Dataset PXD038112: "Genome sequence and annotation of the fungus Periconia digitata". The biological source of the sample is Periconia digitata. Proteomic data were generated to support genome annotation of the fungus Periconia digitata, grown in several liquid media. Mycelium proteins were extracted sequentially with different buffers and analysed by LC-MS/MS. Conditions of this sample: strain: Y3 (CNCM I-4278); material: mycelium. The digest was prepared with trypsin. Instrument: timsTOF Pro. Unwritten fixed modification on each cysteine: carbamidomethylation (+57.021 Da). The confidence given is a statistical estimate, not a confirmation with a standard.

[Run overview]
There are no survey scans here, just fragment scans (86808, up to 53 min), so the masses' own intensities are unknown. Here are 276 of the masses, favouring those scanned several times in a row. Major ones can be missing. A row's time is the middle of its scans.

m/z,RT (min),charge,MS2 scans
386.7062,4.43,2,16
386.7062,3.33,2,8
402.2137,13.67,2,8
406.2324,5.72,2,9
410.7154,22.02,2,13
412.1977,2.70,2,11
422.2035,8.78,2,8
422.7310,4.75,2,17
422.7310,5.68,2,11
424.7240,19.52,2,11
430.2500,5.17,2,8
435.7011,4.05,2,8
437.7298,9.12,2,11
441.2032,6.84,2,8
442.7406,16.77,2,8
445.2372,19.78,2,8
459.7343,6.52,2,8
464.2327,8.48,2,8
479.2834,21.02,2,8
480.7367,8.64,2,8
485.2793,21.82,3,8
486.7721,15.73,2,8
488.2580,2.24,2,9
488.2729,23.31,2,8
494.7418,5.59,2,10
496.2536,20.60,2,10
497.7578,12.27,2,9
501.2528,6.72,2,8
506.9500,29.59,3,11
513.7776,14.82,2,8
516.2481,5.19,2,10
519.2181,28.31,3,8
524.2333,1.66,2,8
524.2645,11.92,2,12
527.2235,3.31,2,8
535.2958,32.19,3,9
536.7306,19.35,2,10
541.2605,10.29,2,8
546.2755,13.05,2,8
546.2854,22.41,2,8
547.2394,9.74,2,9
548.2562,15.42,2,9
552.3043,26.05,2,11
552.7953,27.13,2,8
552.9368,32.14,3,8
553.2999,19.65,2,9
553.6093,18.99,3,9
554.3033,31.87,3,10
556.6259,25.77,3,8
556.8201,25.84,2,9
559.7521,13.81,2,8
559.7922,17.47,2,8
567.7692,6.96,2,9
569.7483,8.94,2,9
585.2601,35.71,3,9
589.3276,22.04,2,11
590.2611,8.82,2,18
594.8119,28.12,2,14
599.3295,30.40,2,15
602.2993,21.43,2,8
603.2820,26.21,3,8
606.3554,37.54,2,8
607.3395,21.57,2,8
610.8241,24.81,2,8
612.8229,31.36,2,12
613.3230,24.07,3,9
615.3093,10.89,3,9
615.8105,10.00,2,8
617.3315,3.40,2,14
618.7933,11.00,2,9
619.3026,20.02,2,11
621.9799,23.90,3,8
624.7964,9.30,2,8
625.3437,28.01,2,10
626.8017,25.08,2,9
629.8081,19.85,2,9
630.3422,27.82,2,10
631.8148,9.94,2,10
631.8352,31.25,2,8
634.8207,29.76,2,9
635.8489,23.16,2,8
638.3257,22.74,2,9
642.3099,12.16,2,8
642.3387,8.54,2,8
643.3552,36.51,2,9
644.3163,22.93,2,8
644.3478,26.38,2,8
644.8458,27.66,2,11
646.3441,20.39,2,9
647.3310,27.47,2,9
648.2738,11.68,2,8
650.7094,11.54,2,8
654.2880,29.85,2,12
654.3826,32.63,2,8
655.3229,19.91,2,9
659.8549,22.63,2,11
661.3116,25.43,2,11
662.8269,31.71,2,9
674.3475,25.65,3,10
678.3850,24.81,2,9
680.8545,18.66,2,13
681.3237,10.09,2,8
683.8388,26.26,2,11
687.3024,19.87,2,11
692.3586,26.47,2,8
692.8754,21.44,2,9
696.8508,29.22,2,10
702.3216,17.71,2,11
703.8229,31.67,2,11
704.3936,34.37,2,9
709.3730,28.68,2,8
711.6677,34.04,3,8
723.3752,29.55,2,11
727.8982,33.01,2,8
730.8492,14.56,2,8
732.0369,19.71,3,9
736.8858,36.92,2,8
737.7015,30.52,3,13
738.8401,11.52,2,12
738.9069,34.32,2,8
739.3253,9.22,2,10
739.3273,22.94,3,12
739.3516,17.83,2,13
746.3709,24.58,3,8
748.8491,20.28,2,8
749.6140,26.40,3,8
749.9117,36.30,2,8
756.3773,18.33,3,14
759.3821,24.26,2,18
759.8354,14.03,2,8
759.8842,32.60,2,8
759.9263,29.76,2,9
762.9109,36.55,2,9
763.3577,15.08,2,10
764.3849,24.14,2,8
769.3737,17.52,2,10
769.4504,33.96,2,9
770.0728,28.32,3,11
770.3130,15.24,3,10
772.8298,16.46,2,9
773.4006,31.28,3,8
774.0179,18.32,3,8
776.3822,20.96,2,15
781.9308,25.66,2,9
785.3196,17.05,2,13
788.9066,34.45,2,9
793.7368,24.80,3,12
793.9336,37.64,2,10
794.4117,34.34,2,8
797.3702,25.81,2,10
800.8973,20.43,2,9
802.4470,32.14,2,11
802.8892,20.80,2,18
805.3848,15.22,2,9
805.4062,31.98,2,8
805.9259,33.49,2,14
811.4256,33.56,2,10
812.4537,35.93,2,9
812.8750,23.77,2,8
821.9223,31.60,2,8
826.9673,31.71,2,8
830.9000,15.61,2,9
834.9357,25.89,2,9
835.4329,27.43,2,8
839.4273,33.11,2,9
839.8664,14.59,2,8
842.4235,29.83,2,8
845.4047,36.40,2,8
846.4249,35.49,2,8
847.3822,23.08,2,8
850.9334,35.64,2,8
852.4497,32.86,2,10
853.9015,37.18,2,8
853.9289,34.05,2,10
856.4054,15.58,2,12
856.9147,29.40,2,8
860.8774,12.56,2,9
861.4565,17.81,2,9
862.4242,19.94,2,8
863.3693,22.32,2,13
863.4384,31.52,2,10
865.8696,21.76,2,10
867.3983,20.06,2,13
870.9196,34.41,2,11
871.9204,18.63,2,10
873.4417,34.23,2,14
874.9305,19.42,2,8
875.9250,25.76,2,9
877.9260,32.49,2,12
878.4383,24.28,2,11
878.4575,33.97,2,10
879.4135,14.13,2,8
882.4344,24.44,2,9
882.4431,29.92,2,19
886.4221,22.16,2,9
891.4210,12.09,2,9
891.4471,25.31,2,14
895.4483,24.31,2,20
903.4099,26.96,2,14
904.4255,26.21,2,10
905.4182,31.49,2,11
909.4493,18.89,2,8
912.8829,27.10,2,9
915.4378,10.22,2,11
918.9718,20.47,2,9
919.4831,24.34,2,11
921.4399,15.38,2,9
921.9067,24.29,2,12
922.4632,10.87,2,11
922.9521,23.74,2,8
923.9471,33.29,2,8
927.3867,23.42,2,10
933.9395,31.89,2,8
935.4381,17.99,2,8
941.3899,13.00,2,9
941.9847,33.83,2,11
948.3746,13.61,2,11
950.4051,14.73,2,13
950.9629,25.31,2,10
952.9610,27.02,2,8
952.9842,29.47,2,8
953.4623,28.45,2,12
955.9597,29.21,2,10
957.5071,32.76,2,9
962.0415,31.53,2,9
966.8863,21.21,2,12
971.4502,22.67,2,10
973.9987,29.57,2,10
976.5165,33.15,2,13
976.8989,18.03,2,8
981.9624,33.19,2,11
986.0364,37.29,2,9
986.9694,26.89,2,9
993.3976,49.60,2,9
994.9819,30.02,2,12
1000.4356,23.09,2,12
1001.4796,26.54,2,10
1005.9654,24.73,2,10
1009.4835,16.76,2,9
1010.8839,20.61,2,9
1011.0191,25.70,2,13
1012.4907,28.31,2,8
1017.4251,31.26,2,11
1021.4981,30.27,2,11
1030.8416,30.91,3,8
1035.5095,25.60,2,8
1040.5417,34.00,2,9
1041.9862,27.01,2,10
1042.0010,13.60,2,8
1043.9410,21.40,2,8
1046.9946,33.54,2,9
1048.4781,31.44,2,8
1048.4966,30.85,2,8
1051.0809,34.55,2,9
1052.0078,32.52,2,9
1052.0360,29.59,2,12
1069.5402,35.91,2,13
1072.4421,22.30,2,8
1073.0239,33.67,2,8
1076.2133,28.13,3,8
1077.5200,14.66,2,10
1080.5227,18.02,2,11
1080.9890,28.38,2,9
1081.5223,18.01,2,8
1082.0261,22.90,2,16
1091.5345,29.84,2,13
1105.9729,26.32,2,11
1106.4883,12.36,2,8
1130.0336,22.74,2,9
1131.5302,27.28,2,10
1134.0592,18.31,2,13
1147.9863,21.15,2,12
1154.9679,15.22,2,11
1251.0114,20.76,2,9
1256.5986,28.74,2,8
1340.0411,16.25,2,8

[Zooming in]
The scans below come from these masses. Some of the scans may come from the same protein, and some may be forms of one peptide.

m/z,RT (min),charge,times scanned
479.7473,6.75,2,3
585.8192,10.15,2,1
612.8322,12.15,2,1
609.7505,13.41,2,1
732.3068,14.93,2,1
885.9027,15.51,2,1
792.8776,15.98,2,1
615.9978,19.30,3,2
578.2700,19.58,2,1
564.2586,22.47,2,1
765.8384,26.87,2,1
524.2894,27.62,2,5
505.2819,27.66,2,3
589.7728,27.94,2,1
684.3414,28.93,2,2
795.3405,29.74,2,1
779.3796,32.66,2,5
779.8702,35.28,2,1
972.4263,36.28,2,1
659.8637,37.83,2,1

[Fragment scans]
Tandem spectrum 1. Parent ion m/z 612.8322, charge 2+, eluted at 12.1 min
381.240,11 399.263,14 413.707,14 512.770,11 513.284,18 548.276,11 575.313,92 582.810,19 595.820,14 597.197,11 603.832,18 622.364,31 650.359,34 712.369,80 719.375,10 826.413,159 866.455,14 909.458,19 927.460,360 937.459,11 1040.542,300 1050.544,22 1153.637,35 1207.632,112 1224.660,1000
Candidates, best first: {"ALITNHSEALR": "99%"}
From: Cullin-1 (PDIGIT_LOCUS340, A0A9W4XP14)
Ions assigned:
mz,ion
575.31,y5
712.37,y6
826.41,y7
413.71,y7(2+)
927.46,y8
1040.54,y9
1153.64,y10
399.26,b4
650.36,b6
937.46,b9
1050.54,b10
909.46,y8-H2O
719.38,b7-H2O
622.36,a6
603.83,prec-H2O(2+)
1224.66,prec

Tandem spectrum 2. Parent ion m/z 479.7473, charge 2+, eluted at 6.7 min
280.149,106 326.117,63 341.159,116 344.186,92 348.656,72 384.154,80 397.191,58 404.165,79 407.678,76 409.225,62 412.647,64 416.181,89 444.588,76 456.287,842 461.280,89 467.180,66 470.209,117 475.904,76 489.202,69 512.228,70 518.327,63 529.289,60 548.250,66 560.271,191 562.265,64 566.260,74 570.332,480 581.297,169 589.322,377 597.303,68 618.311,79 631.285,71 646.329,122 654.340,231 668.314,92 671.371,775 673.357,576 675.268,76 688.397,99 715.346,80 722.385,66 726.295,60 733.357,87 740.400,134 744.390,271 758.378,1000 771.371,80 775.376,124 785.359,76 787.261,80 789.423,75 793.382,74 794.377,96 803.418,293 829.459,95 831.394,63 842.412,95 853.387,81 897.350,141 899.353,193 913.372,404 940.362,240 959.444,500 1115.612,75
Candidates, best first: {"EASTNPAIR": "75%"}
From: Ribose-5-phosphate isomerase (PDIGIT_LOCUS5537, A0A9W4XTQ9), if the peptide is right
Ions assigned:
mz,ion
456.29,y4
570.33,y5
671.37,y6
829.46,y8
740.40,y7-H2O

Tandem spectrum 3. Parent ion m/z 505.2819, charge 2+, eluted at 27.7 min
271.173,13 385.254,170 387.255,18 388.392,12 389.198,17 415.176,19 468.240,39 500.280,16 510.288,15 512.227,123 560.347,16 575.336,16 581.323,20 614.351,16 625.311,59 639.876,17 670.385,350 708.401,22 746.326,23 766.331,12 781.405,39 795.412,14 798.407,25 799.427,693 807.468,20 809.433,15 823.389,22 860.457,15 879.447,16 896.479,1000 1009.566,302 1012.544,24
Candidates, best first: {"IPEGLDPLR": "99%"}
From: Cullin-1 (PDIGIT_LOCUS340, A0A9W4XP14)
Ions assigned:
mz,ion
385.25,y3
500.28,y4
670.39,y6
799.43,y7
896.48,y8
510.29,b5
625.31,b6
271.17,y2-NH3
879.45,y8-NH3
1009.57,prec

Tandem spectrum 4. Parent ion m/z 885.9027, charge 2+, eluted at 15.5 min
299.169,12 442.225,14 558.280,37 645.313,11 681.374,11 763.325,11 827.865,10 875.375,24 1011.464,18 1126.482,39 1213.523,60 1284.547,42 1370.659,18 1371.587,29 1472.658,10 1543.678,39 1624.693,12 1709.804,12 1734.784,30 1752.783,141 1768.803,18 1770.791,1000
Candidates, best first: {"VQATSASDDSETTMISK": "99%"}
From: Cullin-1 (PDIGIT_LOCUS340, A0A9W4XP14)
Ions assigned:
mz,ion
1011.46,y9
1126.48,y10
1213.52,y11
1284.55,y12
1371.59,y13
1472.66,y14
1543.68,y15
299.17,b3
558.28,b6
645.31,b7
875.38,b9
1624.69,b16
763.33,y15-H2O(2+)
827.87,y16-NH3(2+)
1770.79,prec

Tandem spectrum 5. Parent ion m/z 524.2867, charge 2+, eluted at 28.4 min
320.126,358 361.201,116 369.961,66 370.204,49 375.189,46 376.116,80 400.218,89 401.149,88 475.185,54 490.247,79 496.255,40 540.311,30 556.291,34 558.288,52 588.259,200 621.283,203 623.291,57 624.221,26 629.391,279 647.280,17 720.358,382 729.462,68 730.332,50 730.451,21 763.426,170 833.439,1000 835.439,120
Candidates, best first: {"TLLVMEDVK": "95%"}
From: Ribose-5-phosphate isomerase (PDIGIT_LOCUS5537, A0A9W4XTQ9)
Ions assigned:
mz,ion
361.20,y3
490.25,y4
621.28,y5
720.36,y6
833.44,y7
540.31,b5-H2O
376.12,internal-MED
475.19,internal-VMED

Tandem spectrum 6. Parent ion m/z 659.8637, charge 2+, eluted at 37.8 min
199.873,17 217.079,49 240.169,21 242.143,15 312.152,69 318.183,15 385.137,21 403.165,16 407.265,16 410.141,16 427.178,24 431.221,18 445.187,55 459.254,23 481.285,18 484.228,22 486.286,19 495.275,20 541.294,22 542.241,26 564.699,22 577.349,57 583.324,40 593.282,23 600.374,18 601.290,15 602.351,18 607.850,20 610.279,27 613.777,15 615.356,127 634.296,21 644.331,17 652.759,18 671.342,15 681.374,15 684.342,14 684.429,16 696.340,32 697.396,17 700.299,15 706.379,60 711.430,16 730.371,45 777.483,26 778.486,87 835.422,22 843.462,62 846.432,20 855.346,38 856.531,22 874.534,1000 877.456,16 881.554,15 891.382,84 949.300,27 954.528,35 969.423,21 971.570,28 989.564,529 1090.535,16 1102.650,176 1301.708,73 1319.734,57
Candidates, best first: {"DTLDPSIAVFIK": "99%"}
From: Cullin-1 (PDIGIT_LOCUS340, A0A9W4XP14)
Ions assigned:
mz,ion
407.27,y3
777.48,y7
874.53,y8
989.56,y9
495.28,y9(2+)
1102.65,y10
602.35,y11(2+)
217.08,b2
445.19,b4
542.24,b5
856.53,y8-H2O
971.57,y9-H2O
486.29,y9-H2O(2+)
312.15,b3-H2O
427.18,b4-H2O

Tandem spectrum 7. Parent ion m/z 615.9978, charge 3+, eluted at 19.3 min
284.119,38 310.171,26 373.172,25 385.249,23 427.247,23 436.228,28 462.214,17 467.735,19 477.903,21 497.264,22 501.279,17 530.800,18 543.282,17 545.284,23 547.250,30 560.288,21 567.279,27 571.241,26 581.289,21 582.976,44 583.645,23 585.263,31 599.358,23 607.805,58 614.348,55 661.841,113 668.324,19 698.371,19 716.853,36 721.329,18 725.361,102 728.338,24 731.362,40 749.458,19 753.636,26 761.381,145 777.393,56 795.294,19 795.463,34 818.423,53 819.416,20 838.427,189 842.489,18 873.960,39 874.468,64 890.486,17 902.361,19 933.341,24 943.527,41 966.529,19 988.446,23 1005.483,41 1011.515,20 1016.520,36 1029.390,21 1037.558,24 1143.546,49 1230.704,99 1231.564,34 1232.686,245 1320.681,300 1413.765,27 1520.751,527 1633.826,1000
Candidates, best first: {"VLIAEPEGAKPVSGTSYK": "99%"}
From: Cullin-1 (PDIGIT_LOCUS340, A0A9W4XP14)
Ions assigned:
mz,ion
310.17,y2
838.43,y8
966.53,y9
1037.56,y10
1320.68,y13
725.36,y14(2+)
1520.75,y15
1633.83,y16
545.28,y16(3+)
873.96,y17(2+)
582.98,y17(3+)
716.85,y14-NH3(2+)
874.47,y17(2+) iso1

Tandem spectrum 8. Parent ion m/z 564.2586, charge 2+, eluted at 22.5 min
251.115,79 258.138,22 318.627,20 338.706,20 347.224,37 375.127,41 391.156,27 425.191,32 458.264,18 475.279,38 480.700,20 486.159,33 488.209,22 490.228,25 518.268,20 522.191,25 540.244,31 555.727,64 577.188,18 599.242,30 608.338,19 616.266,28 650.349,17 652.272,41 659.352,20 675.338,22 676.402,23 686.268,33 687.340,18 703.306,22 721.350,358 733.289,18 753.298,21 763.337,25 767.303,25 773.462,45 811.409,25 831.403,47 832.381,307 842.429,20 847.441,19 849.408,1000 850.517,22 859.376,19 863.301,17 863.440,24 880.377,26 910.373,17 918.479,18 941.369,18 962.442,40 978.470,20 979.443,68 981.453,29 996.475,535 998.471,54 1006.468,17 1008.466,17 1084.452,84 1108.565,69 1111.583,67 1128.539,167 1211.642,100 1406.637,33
Candidates, best first: {"MFQDMQISK": "99%"}
From: Cullin-1 (PDIGIT_LOCUS340, A0A9W4XP14)
Ions assigned:
mz,ion
347.22,y3
475.28,y4
721.35,y6
849.41,y7
996.48,y8
831.40,y7-H2O
832.38,y7-NH3
978.47,y8-H2O
979.44,y8-NH3
490.23,y8-NH3(2+)
391.16,internal-FQD

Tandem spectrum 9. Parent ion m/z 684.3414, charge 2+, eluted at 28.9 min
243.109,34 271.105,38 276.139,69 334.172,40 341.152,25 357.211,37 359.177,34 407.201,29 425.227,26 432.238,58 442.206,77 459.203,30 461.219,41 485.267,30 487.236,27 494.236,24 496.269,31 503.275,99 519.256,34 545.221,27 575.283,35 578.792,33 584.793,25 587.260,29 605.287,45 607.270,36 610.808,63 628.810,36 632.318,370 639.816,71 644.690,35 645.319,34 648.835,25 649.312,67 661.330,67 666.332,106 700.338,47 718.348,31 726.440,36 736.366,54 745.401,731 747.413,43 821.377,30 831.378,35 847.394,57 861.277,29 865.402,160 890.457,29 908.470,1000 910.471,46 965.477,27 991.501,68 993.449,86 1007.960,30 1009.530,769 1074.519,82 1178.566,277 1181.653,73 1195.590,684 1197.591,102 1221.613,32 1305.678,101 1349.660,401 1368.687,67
Candidates, best first: {"ATWTYLEAGVEK": "99%"}
From: Cullin-1 (PDIGIT_LOCUS340, A0A9W4XP14)
Ions assigned:
mz,ion
432.24,y4
503.28,y5
632.32,y6
745.40,y7
908.47,y8
1009.53,y9
1195.59,y10
648.84,y11(2+)
359.18,b3
736.37,b6
865.40,b7
993.45,b9
357.21,y3-H2O
485.27,y5-H2O
890.46,y8-H2O
991.50,y9-H2O
1178.57,y10-NH3
639.82,y11-H2O(2+)
341.15,b3-H2O
442.21,b4-H2O
718.35,b6-H2O
847.39,b7-H2O
1074.52,b10-H2O

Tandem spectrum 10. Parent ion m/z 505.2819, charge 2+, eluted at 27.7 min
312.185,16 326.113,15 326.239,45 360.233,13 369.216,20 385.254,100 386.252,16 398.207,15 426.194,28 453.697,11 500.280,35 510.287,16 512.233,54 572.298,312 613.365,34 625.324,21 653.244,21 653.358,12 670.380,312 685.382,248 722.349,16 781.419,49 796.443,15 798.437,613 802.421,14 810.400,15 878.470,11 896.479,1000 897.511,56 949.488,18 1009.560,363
Same precursor as scan 3 and at about the same time. Shared peaks include scan 3's b5, b6, y3, y4, y6 and y8.
Candidates, best first: {"IPEGLDPLR": "99%"}
From: Cullin-1 (PDIGIT_LOCUS340, A0A9W4XP14)
Ions assigned:
mz,ion
385.25,y3
500.28,y4
613.37,y5
670.38,y6
896.48,y8
510.29,b5
625.32,b6
653.36,y6-NH3
781.42,y7-H2O
878.47,y8-H2O
312.19,a3
1009.56,prec
512.23,internal-PEGLD

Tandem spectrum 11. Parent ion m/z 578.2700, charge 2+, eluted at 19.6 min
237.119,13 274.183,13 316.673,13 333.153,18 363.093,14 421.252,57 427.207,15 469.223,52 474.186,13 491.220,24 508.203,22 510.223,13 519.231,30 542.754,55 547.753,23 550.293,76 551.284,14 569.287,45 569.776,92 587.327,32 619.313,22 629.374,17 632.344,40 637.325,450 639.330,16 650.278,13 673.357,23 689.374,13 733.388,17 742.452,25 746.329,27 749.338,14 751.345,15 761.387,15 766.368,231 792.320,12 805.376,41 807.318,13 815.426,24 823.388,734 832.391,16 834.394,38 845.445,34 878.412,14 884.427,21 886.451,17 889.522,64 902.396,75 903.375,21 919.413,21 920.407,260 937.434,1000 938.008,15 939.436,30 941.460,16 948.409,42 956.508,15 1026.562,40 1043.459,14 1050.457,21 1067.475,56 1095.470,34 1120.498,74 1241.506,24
Candidates, best first: {"AFNGESEFVR": "99%"}
From: Cullin-1 (PDIGIT_LOCUS340, A0A9W4XP14)
Ions assigned:
mz,ion
274.18,y2
421.25,y3
550.29,y4
637.33,y5
766.37,y6
823.39,y7
937.43,y8
469.22,y8(2+)
542.75,y9(2+)
333.15,b3
619.31,y5-H2O
749.34,y6-NH3
805.38,y7-H2O
919.41,y8-H2O
920.41,y8-NH3
1067.48,y9-NH3

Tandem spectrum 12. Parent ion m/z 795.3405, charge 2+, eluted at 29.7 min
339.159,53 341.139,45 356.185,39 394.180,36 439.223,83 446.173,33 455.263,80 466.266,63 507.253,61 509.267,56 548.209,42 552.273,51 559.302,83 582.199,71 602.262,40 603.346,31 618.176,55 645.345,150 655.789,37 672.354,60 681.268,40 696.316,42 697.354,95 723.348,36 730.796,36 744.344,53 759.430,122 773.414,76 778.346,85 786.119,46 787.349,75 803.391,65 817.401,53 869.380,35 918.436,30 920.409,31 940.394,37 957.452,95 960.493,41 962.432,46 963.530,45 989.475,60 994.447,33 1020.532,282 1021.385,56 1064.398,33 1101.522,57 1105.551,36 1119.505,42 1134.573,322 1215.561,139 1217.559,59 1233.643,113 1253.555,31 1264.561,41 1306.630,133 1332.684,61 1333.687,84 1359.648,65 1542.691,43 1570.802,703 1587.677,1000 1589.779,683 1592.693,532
Candidates, best first: unknown

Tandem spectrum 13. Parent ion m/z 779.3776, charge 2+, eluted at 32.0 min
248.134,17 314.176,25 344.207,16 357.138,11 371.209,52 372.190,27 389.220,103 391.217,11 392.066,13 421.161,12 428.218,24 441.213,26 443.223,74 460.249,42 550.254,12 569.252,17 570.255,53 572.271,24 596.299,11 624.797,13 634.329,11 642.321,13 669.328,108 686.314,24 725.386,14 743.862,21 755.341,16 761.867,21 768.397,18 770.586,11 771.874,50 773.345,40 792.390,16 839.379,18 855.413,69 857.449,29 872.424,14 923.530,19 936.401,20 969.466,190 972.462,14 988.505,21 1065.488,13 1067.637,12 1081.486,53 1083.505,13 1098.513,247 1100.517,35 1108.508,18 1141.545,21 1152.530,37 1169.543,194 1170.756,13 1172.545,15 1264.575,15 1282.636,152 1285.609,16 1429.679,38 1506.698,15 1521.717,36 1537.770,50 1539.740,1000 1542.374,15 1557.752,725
Candidates, best first: {"QFLAENSVVEYMK": "99%"}
From: Cullin-1 (PDIGIT_LOCUS340, A0A9W4XP14)
Ions assigned:
mz,ion
441.21,y3
570.26,y4
669.33,y5
768.40,y6
855.41,y7
428.22,y7(2+)
969.47,y8
1098.51,y9
1169.54,y10
1282.64,y11
1429.68,y12
389.22,b3
460.25,b4
988.51,b9
1081.49,y9-NH3
1152.53,y10-NH3
371.21,b3-H2O
372.19,b3-NH3
443.22,b4-NH3
572.27,b5-NH3
686.31,b6-NH3
773.35,b7-NH3
872.42,b8-NH3
1100.52,b10-NH3
248.13,a2
1557.75,prec

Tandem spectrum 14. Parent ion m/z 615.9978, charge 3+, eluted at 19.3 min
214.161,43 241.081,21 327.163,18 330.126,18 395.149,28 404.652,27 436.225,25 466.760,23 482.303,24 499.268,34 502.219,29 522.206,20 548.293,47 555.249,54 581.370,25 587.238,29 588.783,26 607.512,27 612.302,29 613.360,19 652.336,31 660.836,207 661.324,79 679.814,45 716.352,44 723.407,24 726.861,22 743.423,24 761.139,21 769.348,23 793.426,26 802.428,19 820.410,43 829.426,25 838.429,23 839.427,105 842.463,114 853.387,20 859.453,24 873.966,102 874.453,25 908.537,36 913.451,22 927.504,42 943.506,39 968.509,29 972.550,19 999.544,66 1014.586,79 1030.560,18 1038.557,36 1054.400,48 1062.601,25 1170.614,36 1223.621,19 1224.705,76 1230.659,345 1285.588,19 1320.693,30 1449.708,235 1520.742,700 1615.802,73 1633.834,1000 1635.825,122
Same precursor as scan 7 and at about the same time. Shared peaks include scan 7's y8, y13, y15, y16 and y17(2+).
Candidates, best first: {"VLIAEPEGAKPVSGTSYK": "90%"}
From: Cullin-1 (PDIGIT_LOCUS340, A0A9W4XP14)
Ions assigned:
mz,ion
838.43,y8
1223.62,y12
612.30,y12(2+)
1320.69,y13
660.84,y13(2+)
1449.71,y14
1520.74,y15
1633.83,y16
873.97,y17(2+)
820.41,y8-H2O
652.34,y13-NH3(2+)
716.35,y14-H2O(2+)
1615.80,y16-H2O

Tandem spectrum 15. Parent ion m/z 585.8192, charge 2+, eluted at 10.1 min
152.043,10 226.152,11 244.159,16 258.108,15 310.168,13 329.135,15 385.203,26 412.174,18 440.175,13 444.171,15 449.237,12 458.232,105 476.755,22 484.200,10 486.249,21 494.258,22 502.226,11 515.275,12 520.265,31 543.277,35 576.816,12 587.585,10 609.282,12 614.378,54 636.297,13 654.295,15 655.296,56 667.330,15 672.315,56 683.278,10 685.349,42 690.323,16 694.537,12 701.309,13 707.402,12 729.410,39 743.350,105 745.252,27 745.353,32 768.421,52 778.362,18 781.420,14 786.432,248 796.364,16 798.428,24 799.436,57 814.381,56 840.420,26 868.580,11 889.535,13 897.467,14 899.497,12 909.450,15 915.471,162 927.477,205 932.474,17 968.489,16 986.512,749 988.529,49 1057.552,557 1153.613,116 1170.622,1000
Candidates, best first: {"IAAEGDKIEPK": "99%"}
From: Cullin-1 (PDIGIT_LOCUS340, A0A9W4XP14)
Ions assigned:
mz,ion
614.38,y5
729.41,y6
786.43,y7
915.47,y8
458.23,y8(2+)
986.51,y9
1057.55,y10
385.20,b4
685.35,b7
798.43,b8
927.48,b9
226.15,y2-H2O
768.42,y7-H2O
897.47,y8-H2O
449.24,y8-H2O(2+)
968.49,y9-H2O
520.27,y10-H2O(2+)
667.33,b7-H2O
781.42,b8-NH3
909.45,b9-H2O
576.82,prec-H2O(2+)
258.11,internal-AEG

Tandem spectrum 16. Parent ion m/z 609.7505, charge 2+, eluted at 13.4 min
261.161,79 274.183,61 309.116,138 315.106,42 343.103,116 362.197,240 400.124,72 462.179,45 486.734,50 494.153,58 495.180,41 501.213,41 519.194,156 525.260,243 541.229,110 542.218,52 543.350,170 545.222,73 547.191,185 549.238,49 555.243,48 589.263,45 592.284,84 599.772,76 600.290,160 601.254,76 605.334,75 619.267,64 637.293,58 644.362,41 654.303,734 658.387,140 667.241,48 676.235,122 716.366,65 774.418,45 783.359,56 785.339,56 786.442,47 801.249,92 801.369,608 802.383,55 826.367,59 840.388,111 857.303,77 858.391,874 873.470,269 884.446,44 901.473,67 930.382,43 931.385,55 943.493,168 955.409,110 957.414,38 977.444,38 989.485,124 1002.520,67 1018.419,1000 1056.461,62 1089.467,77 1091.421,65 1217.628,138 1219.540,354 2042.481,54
Candidates, best first: {"EACGFEYTNK": "99%"}
From: Cullin-1 (PDIGIT_LOCUS340, A0A9W4XP14)
Ions assigned:
mz,ion
362.20,y3
525.26,y4
654.30,y5
801.37,y6
858.39,y7
1018.42,y8
857.30,b7
783.36,y6-H2O
343.10,b3-H2O
400.12,b4-H2O
547.19,b5-H2O
676.24,b6-H2O

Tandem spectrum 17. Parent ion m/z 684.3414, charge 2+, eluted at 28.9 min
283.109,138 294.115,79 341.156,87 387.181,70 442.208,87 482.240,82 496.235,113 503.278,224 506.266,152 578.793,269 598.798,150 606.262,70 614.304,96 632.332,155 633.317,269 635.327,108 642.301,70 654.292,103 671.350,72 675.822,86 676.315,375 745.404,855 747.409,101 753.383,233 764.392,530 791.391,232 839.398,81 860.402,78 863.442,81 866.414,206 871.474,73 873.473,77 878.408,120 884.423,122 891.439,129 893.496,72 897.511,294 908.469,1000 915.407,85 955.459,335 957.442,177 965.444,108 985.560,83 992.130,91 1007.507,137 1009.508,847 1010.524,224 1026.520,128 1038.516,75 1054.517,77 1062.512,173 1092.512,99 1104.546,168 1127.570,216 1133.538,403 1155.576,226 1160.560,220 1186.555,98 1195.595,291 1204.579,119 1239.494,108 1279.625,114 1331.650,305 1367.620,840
The same precursor as scan 9 and at about the same time. Recurring here: scan 9's y5, y6, y7, y8, y9 and y10.
Candidates, best first: {"ATWTYLEAGVEK": "99%"}
From: Cullin-1 (PDIGIT_LOCUS340, A0A9W4XP14)
Ions assigned:
mz,ion
503.28,y5
632.33,y6
745.40,y7
908.47,y8
1009.51,y9
1195.60,y10
614.30,y6-H2O
891.44,y8-NH3
1279.63,y11-NH3
341.16,b3-H2O
442.21,b4-H2O
675.82,prec-NH3(2+)

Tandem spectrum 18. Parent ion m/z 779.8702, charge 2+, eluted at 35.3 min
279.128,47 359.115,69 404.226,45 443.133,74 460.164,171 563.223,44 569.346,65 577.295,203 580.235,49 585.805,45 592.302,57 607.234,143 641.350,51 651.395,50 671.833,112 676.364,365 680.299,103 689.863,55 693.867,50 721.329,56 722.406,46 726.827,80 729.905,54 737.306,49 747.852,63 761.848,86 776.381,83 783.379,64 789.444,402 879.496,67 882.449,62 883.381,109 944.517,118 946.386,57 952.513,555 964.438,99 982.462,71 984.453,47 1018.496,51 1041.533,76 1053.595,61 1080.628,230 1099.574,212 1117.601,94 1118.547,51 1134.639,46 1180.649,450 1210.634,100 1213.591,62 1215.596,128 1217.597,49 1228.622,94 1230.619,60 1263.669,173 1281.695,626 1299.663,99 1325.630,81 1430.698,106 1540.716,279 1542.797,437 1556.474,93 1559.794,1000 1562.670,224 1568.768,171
Candidates, best first: {"TDQDFYIVDAPFK": "99%"}
From: Ribose-5-phosphate isomerase (PDIGIT_LOCUS5537, A0A9W4XTQ9)
Ions assigned:
mz,ion
577.30,y5
676.36,y6
789.44,y7
952.51,y8
1099.57,y9
671.83,y11(2+)
460.16,b4
607.23,b5
883.38,b7
982.46,b8
1325.63,y11-NH3
443.13,b4-NH3
964.44,b8-H2O
359.12,internal-DQD

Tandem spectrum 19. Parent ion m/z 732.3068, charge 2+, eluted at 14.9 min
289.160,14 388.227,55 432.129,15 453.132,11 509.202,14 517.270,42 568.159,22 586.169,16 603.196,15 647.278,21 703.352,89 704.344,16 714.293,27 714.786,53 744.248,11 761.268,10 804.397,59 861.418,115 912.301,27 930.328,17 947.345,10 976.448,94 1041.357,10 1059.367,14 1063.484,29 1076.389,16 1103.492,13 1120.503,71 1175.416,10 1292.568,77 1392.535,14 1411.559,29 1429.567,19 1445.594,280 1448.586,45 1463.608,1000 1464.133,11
Candidates, best first: {"GNGDGSDGTWEVNR": "99%"}
From: Ribose-5-phosphate isomerase (PDIGIT_LOCUS5537, A0A9W4XTQ9)
Ions assigned:
mz,ion
289.16,y2
388.23,y3
517.27,y4
703.35,y5
804.40,y6
861.42,y7
976.45,y8
1063.48,y9
1120.50,y10
1292.57,y12
603.20,b7
761.27,b9
947.35,b10
1076.39,b11
586.17,b7-NH3
744.25,b9-NH3
930.33,b10-NH3
1059.37,b11-NH3
1463.61,prec

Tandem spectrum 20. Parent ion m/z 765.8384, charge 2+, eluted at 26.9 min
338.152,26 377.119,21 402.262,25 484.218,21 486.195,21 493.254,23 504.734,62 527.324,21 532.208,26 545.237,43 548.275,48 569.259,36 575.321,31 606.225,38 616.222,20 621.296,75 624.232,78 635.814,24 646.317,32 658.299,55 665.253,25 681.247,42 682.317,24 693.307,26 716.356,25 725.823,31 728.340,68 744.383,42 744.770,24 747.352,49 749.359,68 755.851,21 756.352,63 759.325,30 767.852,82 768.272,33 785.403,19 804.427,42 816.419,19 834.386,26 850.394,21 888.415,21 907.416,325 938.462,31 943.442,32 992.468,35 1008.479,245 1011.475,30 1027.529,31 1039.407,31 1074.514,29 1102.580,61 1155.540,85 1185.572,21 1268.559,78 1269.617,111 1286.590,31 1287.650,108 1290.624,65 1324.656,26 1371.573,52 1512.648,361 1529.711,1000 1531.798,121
Candidates, best first: {"EDMFTGTQESVMR": "90%"}
From: Cullin-1 (PDIGIT_LOCUS340, A0A9W4XP14)
Ions assigned:
mz,ion
621.30,y5
749.36,y6
850.39,y7
907.42,y8
1008.48,y9
504.73,y9(2+)
1155.54,y10
1286.59,y11
624.23,b5
681.25,b6
1039.41,b9
569.26,y10-H2O(2+)
1268.56,y11-H2O
606.23,b5-H2O

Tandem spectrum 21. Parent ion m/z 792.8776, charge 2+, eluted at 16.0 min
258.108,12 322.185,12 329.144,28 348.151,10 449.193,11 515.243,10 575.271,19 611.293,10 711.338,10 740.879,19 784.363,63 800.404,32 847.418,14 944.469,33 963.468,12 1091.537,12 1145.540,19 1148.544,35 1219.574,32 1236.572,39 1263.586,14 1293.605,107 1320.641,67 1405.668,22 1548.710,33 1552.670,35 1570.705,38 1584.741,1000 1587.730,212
Candidates, best first: {"YTTAGQYNNHLFR": "99%"}
From: Cullin-1 (PDIGIT_LOCUS340, A0A9W4XP14)
Ions assigned:
mz,ion
322.19,y2
800.40,y6
963.47,y7
1091.54,y8
1148.54,y9
1219.57,y10
1320.64,y11
711.34,y12(2+)
1263.59,b11
348.15,b3-H2O
784.36,prec-NH3(2+)
1584.74,prec

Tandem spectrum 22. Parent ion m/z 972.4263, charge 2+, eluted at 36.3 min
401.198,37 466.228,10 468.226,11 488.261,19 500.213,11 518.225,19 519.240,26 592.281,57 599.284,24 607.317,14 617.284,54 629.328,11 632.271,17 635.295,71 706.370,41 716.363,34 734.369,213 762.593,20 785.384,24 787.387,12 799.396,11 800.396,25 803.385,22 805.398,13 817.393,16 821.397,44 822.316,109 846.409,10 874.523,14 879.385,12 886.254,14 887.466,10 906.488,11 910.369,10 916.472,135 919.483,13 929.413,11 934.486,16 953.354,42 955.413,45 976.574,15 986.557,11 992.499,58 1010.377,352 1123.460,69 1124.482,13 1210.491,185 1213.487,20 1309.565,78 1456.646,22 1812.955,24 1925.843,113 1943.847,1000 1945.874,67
Candidates, best first: {"SVVDSFVSLGMDDQDSSR": "99%"}
From: Cullin-1 (PDIGIT_LOCUS340, A0A9W4XP14)
Ions assigned:
mz,ion
822.32,y7
953.35,y8
1010.38,y9
1123.46,y10
1210.49,y11
1309.57,y12
1456.65,y13
879.39,y16(2+)
401.20,b4
635.30,b6
734.37,b7
821.40,b8
934.49,b9
617.28,b6-H2O
716.36,b7-H2O
803.39,b8-H2O
916.47,b9-H2O
706.37,a7
906.49,a9
1943.85,prec

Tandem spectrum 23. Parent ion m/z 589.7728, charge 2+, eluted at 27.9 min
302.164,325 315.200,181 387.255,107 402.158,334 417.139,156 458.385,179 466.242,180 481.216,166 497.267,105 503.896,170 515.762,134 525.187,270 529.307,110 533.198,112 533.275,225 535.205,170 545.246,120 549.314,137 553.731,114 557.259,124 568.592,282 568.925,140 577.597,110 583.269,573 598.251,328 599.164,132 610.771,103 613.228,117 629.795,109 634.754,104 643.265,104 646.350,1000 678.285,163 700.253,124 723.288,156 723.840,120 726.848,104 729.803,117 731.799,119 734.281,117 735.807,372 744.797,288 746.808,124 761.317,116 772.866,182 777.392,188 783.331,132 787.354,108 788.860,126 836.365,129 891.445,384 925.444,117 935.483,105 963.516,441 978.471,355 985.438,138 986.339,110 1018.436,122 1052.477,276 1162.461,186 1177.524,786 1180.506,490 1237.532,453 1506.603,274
Candidates, best first: {"(ac)-ASSNMPSFPAK": "99%"}
From: Cullin-1 (PDIGIT_LOCUS340, A0A9W4XP14)
Ions assigned:
mz,ion
315.20,y3
646.35,y6
777.39,y7
891.45,y8
978.47,y9
402.16,b4
533.20,b5
481.22,y9-NH3(2+)
613.23,b6-NH3
700.25,b7-NH3

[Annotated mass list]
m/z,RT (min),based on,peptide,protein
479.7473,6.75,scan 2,EASTNPAIR (uncertain),"Ribose-5-phosphate isomerase (A0A9W4XTQ9), if the peptide is right"
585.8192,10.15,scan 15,IAAEGDKIEPK,Cullin-1 (A0A9W4XP14)
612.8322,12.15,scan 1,ALITNHSEALR,Cullin-1 (A0A9W4XP14)
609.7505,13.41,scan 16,EACGFEYTNK,Cullin-1 (A0A9W4XP14)
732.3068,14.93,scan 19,GNGDGSDGTWEVNR,Ribose-5-phosphate isomerase (A0A9W4XTQ9)
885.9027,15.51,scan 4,VQATSASDDSETTMISK,Cullin-1 (A0A9W4XP14)
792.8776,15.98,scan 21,YTTAGQYNNHLFR,Cullin-1 (A0A9W4XP14)
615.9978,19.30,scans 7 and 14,VLIAEPEGAKPVSGTSYK,Cullin-1 (A0A9W4XP14)
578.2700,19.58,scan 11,AFNGESEFVR,Cullin-1 (A0A9W4XP14)
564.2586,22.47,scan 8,MFQDMQISK,Cullin-1 (A0A9W4XP14)
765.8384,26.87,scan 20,EDMFTGTQESVMR,Cullin-1 (A0A9W4XP14)
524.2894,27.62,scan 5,TLLVMEDVK,Ribose-5-phosphate isomerase (A0A9W4XTQ9)
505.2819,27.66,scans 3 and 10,IPEGLDPLR,Cullin-1 (A0A9W4XP14)
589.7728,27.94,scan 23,(ac)-ASSNMPSFPAK,Cullin-1 (A0A9W4XP14)
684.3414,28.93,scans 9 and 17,ATWTYLEAGVEK,Cullin-1 (A0A9W4XP14)
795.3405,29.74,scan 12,unknown,-
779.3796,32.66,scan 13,QFLAENSVVEYMK,Cullin-1 (A0A9W4XP14)
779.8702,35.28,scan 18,TDQDFYIVDAPFK,Ribose-5-phosphate isomerase (A0A9W4XTQ9)
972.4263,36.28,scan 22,SVVDSFVSLGMDDQDSSR,Cullin-1 (A0A9W4XP14)
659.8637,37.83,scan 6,DTLDPSIAVFIK,Cullin-1 (A0A9W4XP14)

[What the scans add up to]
- Scans 1, 3, 4, 6, 7, 8, 9, 10, 11, 13, 14, 15, 16, 17, 20, 21, 22 and 23: 15 peptides of Cullin-1 (PDIGIT_LOCUS340, A0A9W4XP14). These scans cover residues 2-12, 17-28, 118-130, 161-173, 195-212, 240-252, 284-294, 319-327, 345-355, 375-384, 465-481, 484-493, 497-505, 635-646 and 649-666 of its 770 residues.
- Scans 5, 18 and 19: 3 peptides of Ribose-5-phosphate isomerase (PDIGIT_LOCUS5537, A0A9W4XTQ9). These scans cover residues 256-277 and 281-294 of its 356 residues. Scan 2 may belong here too.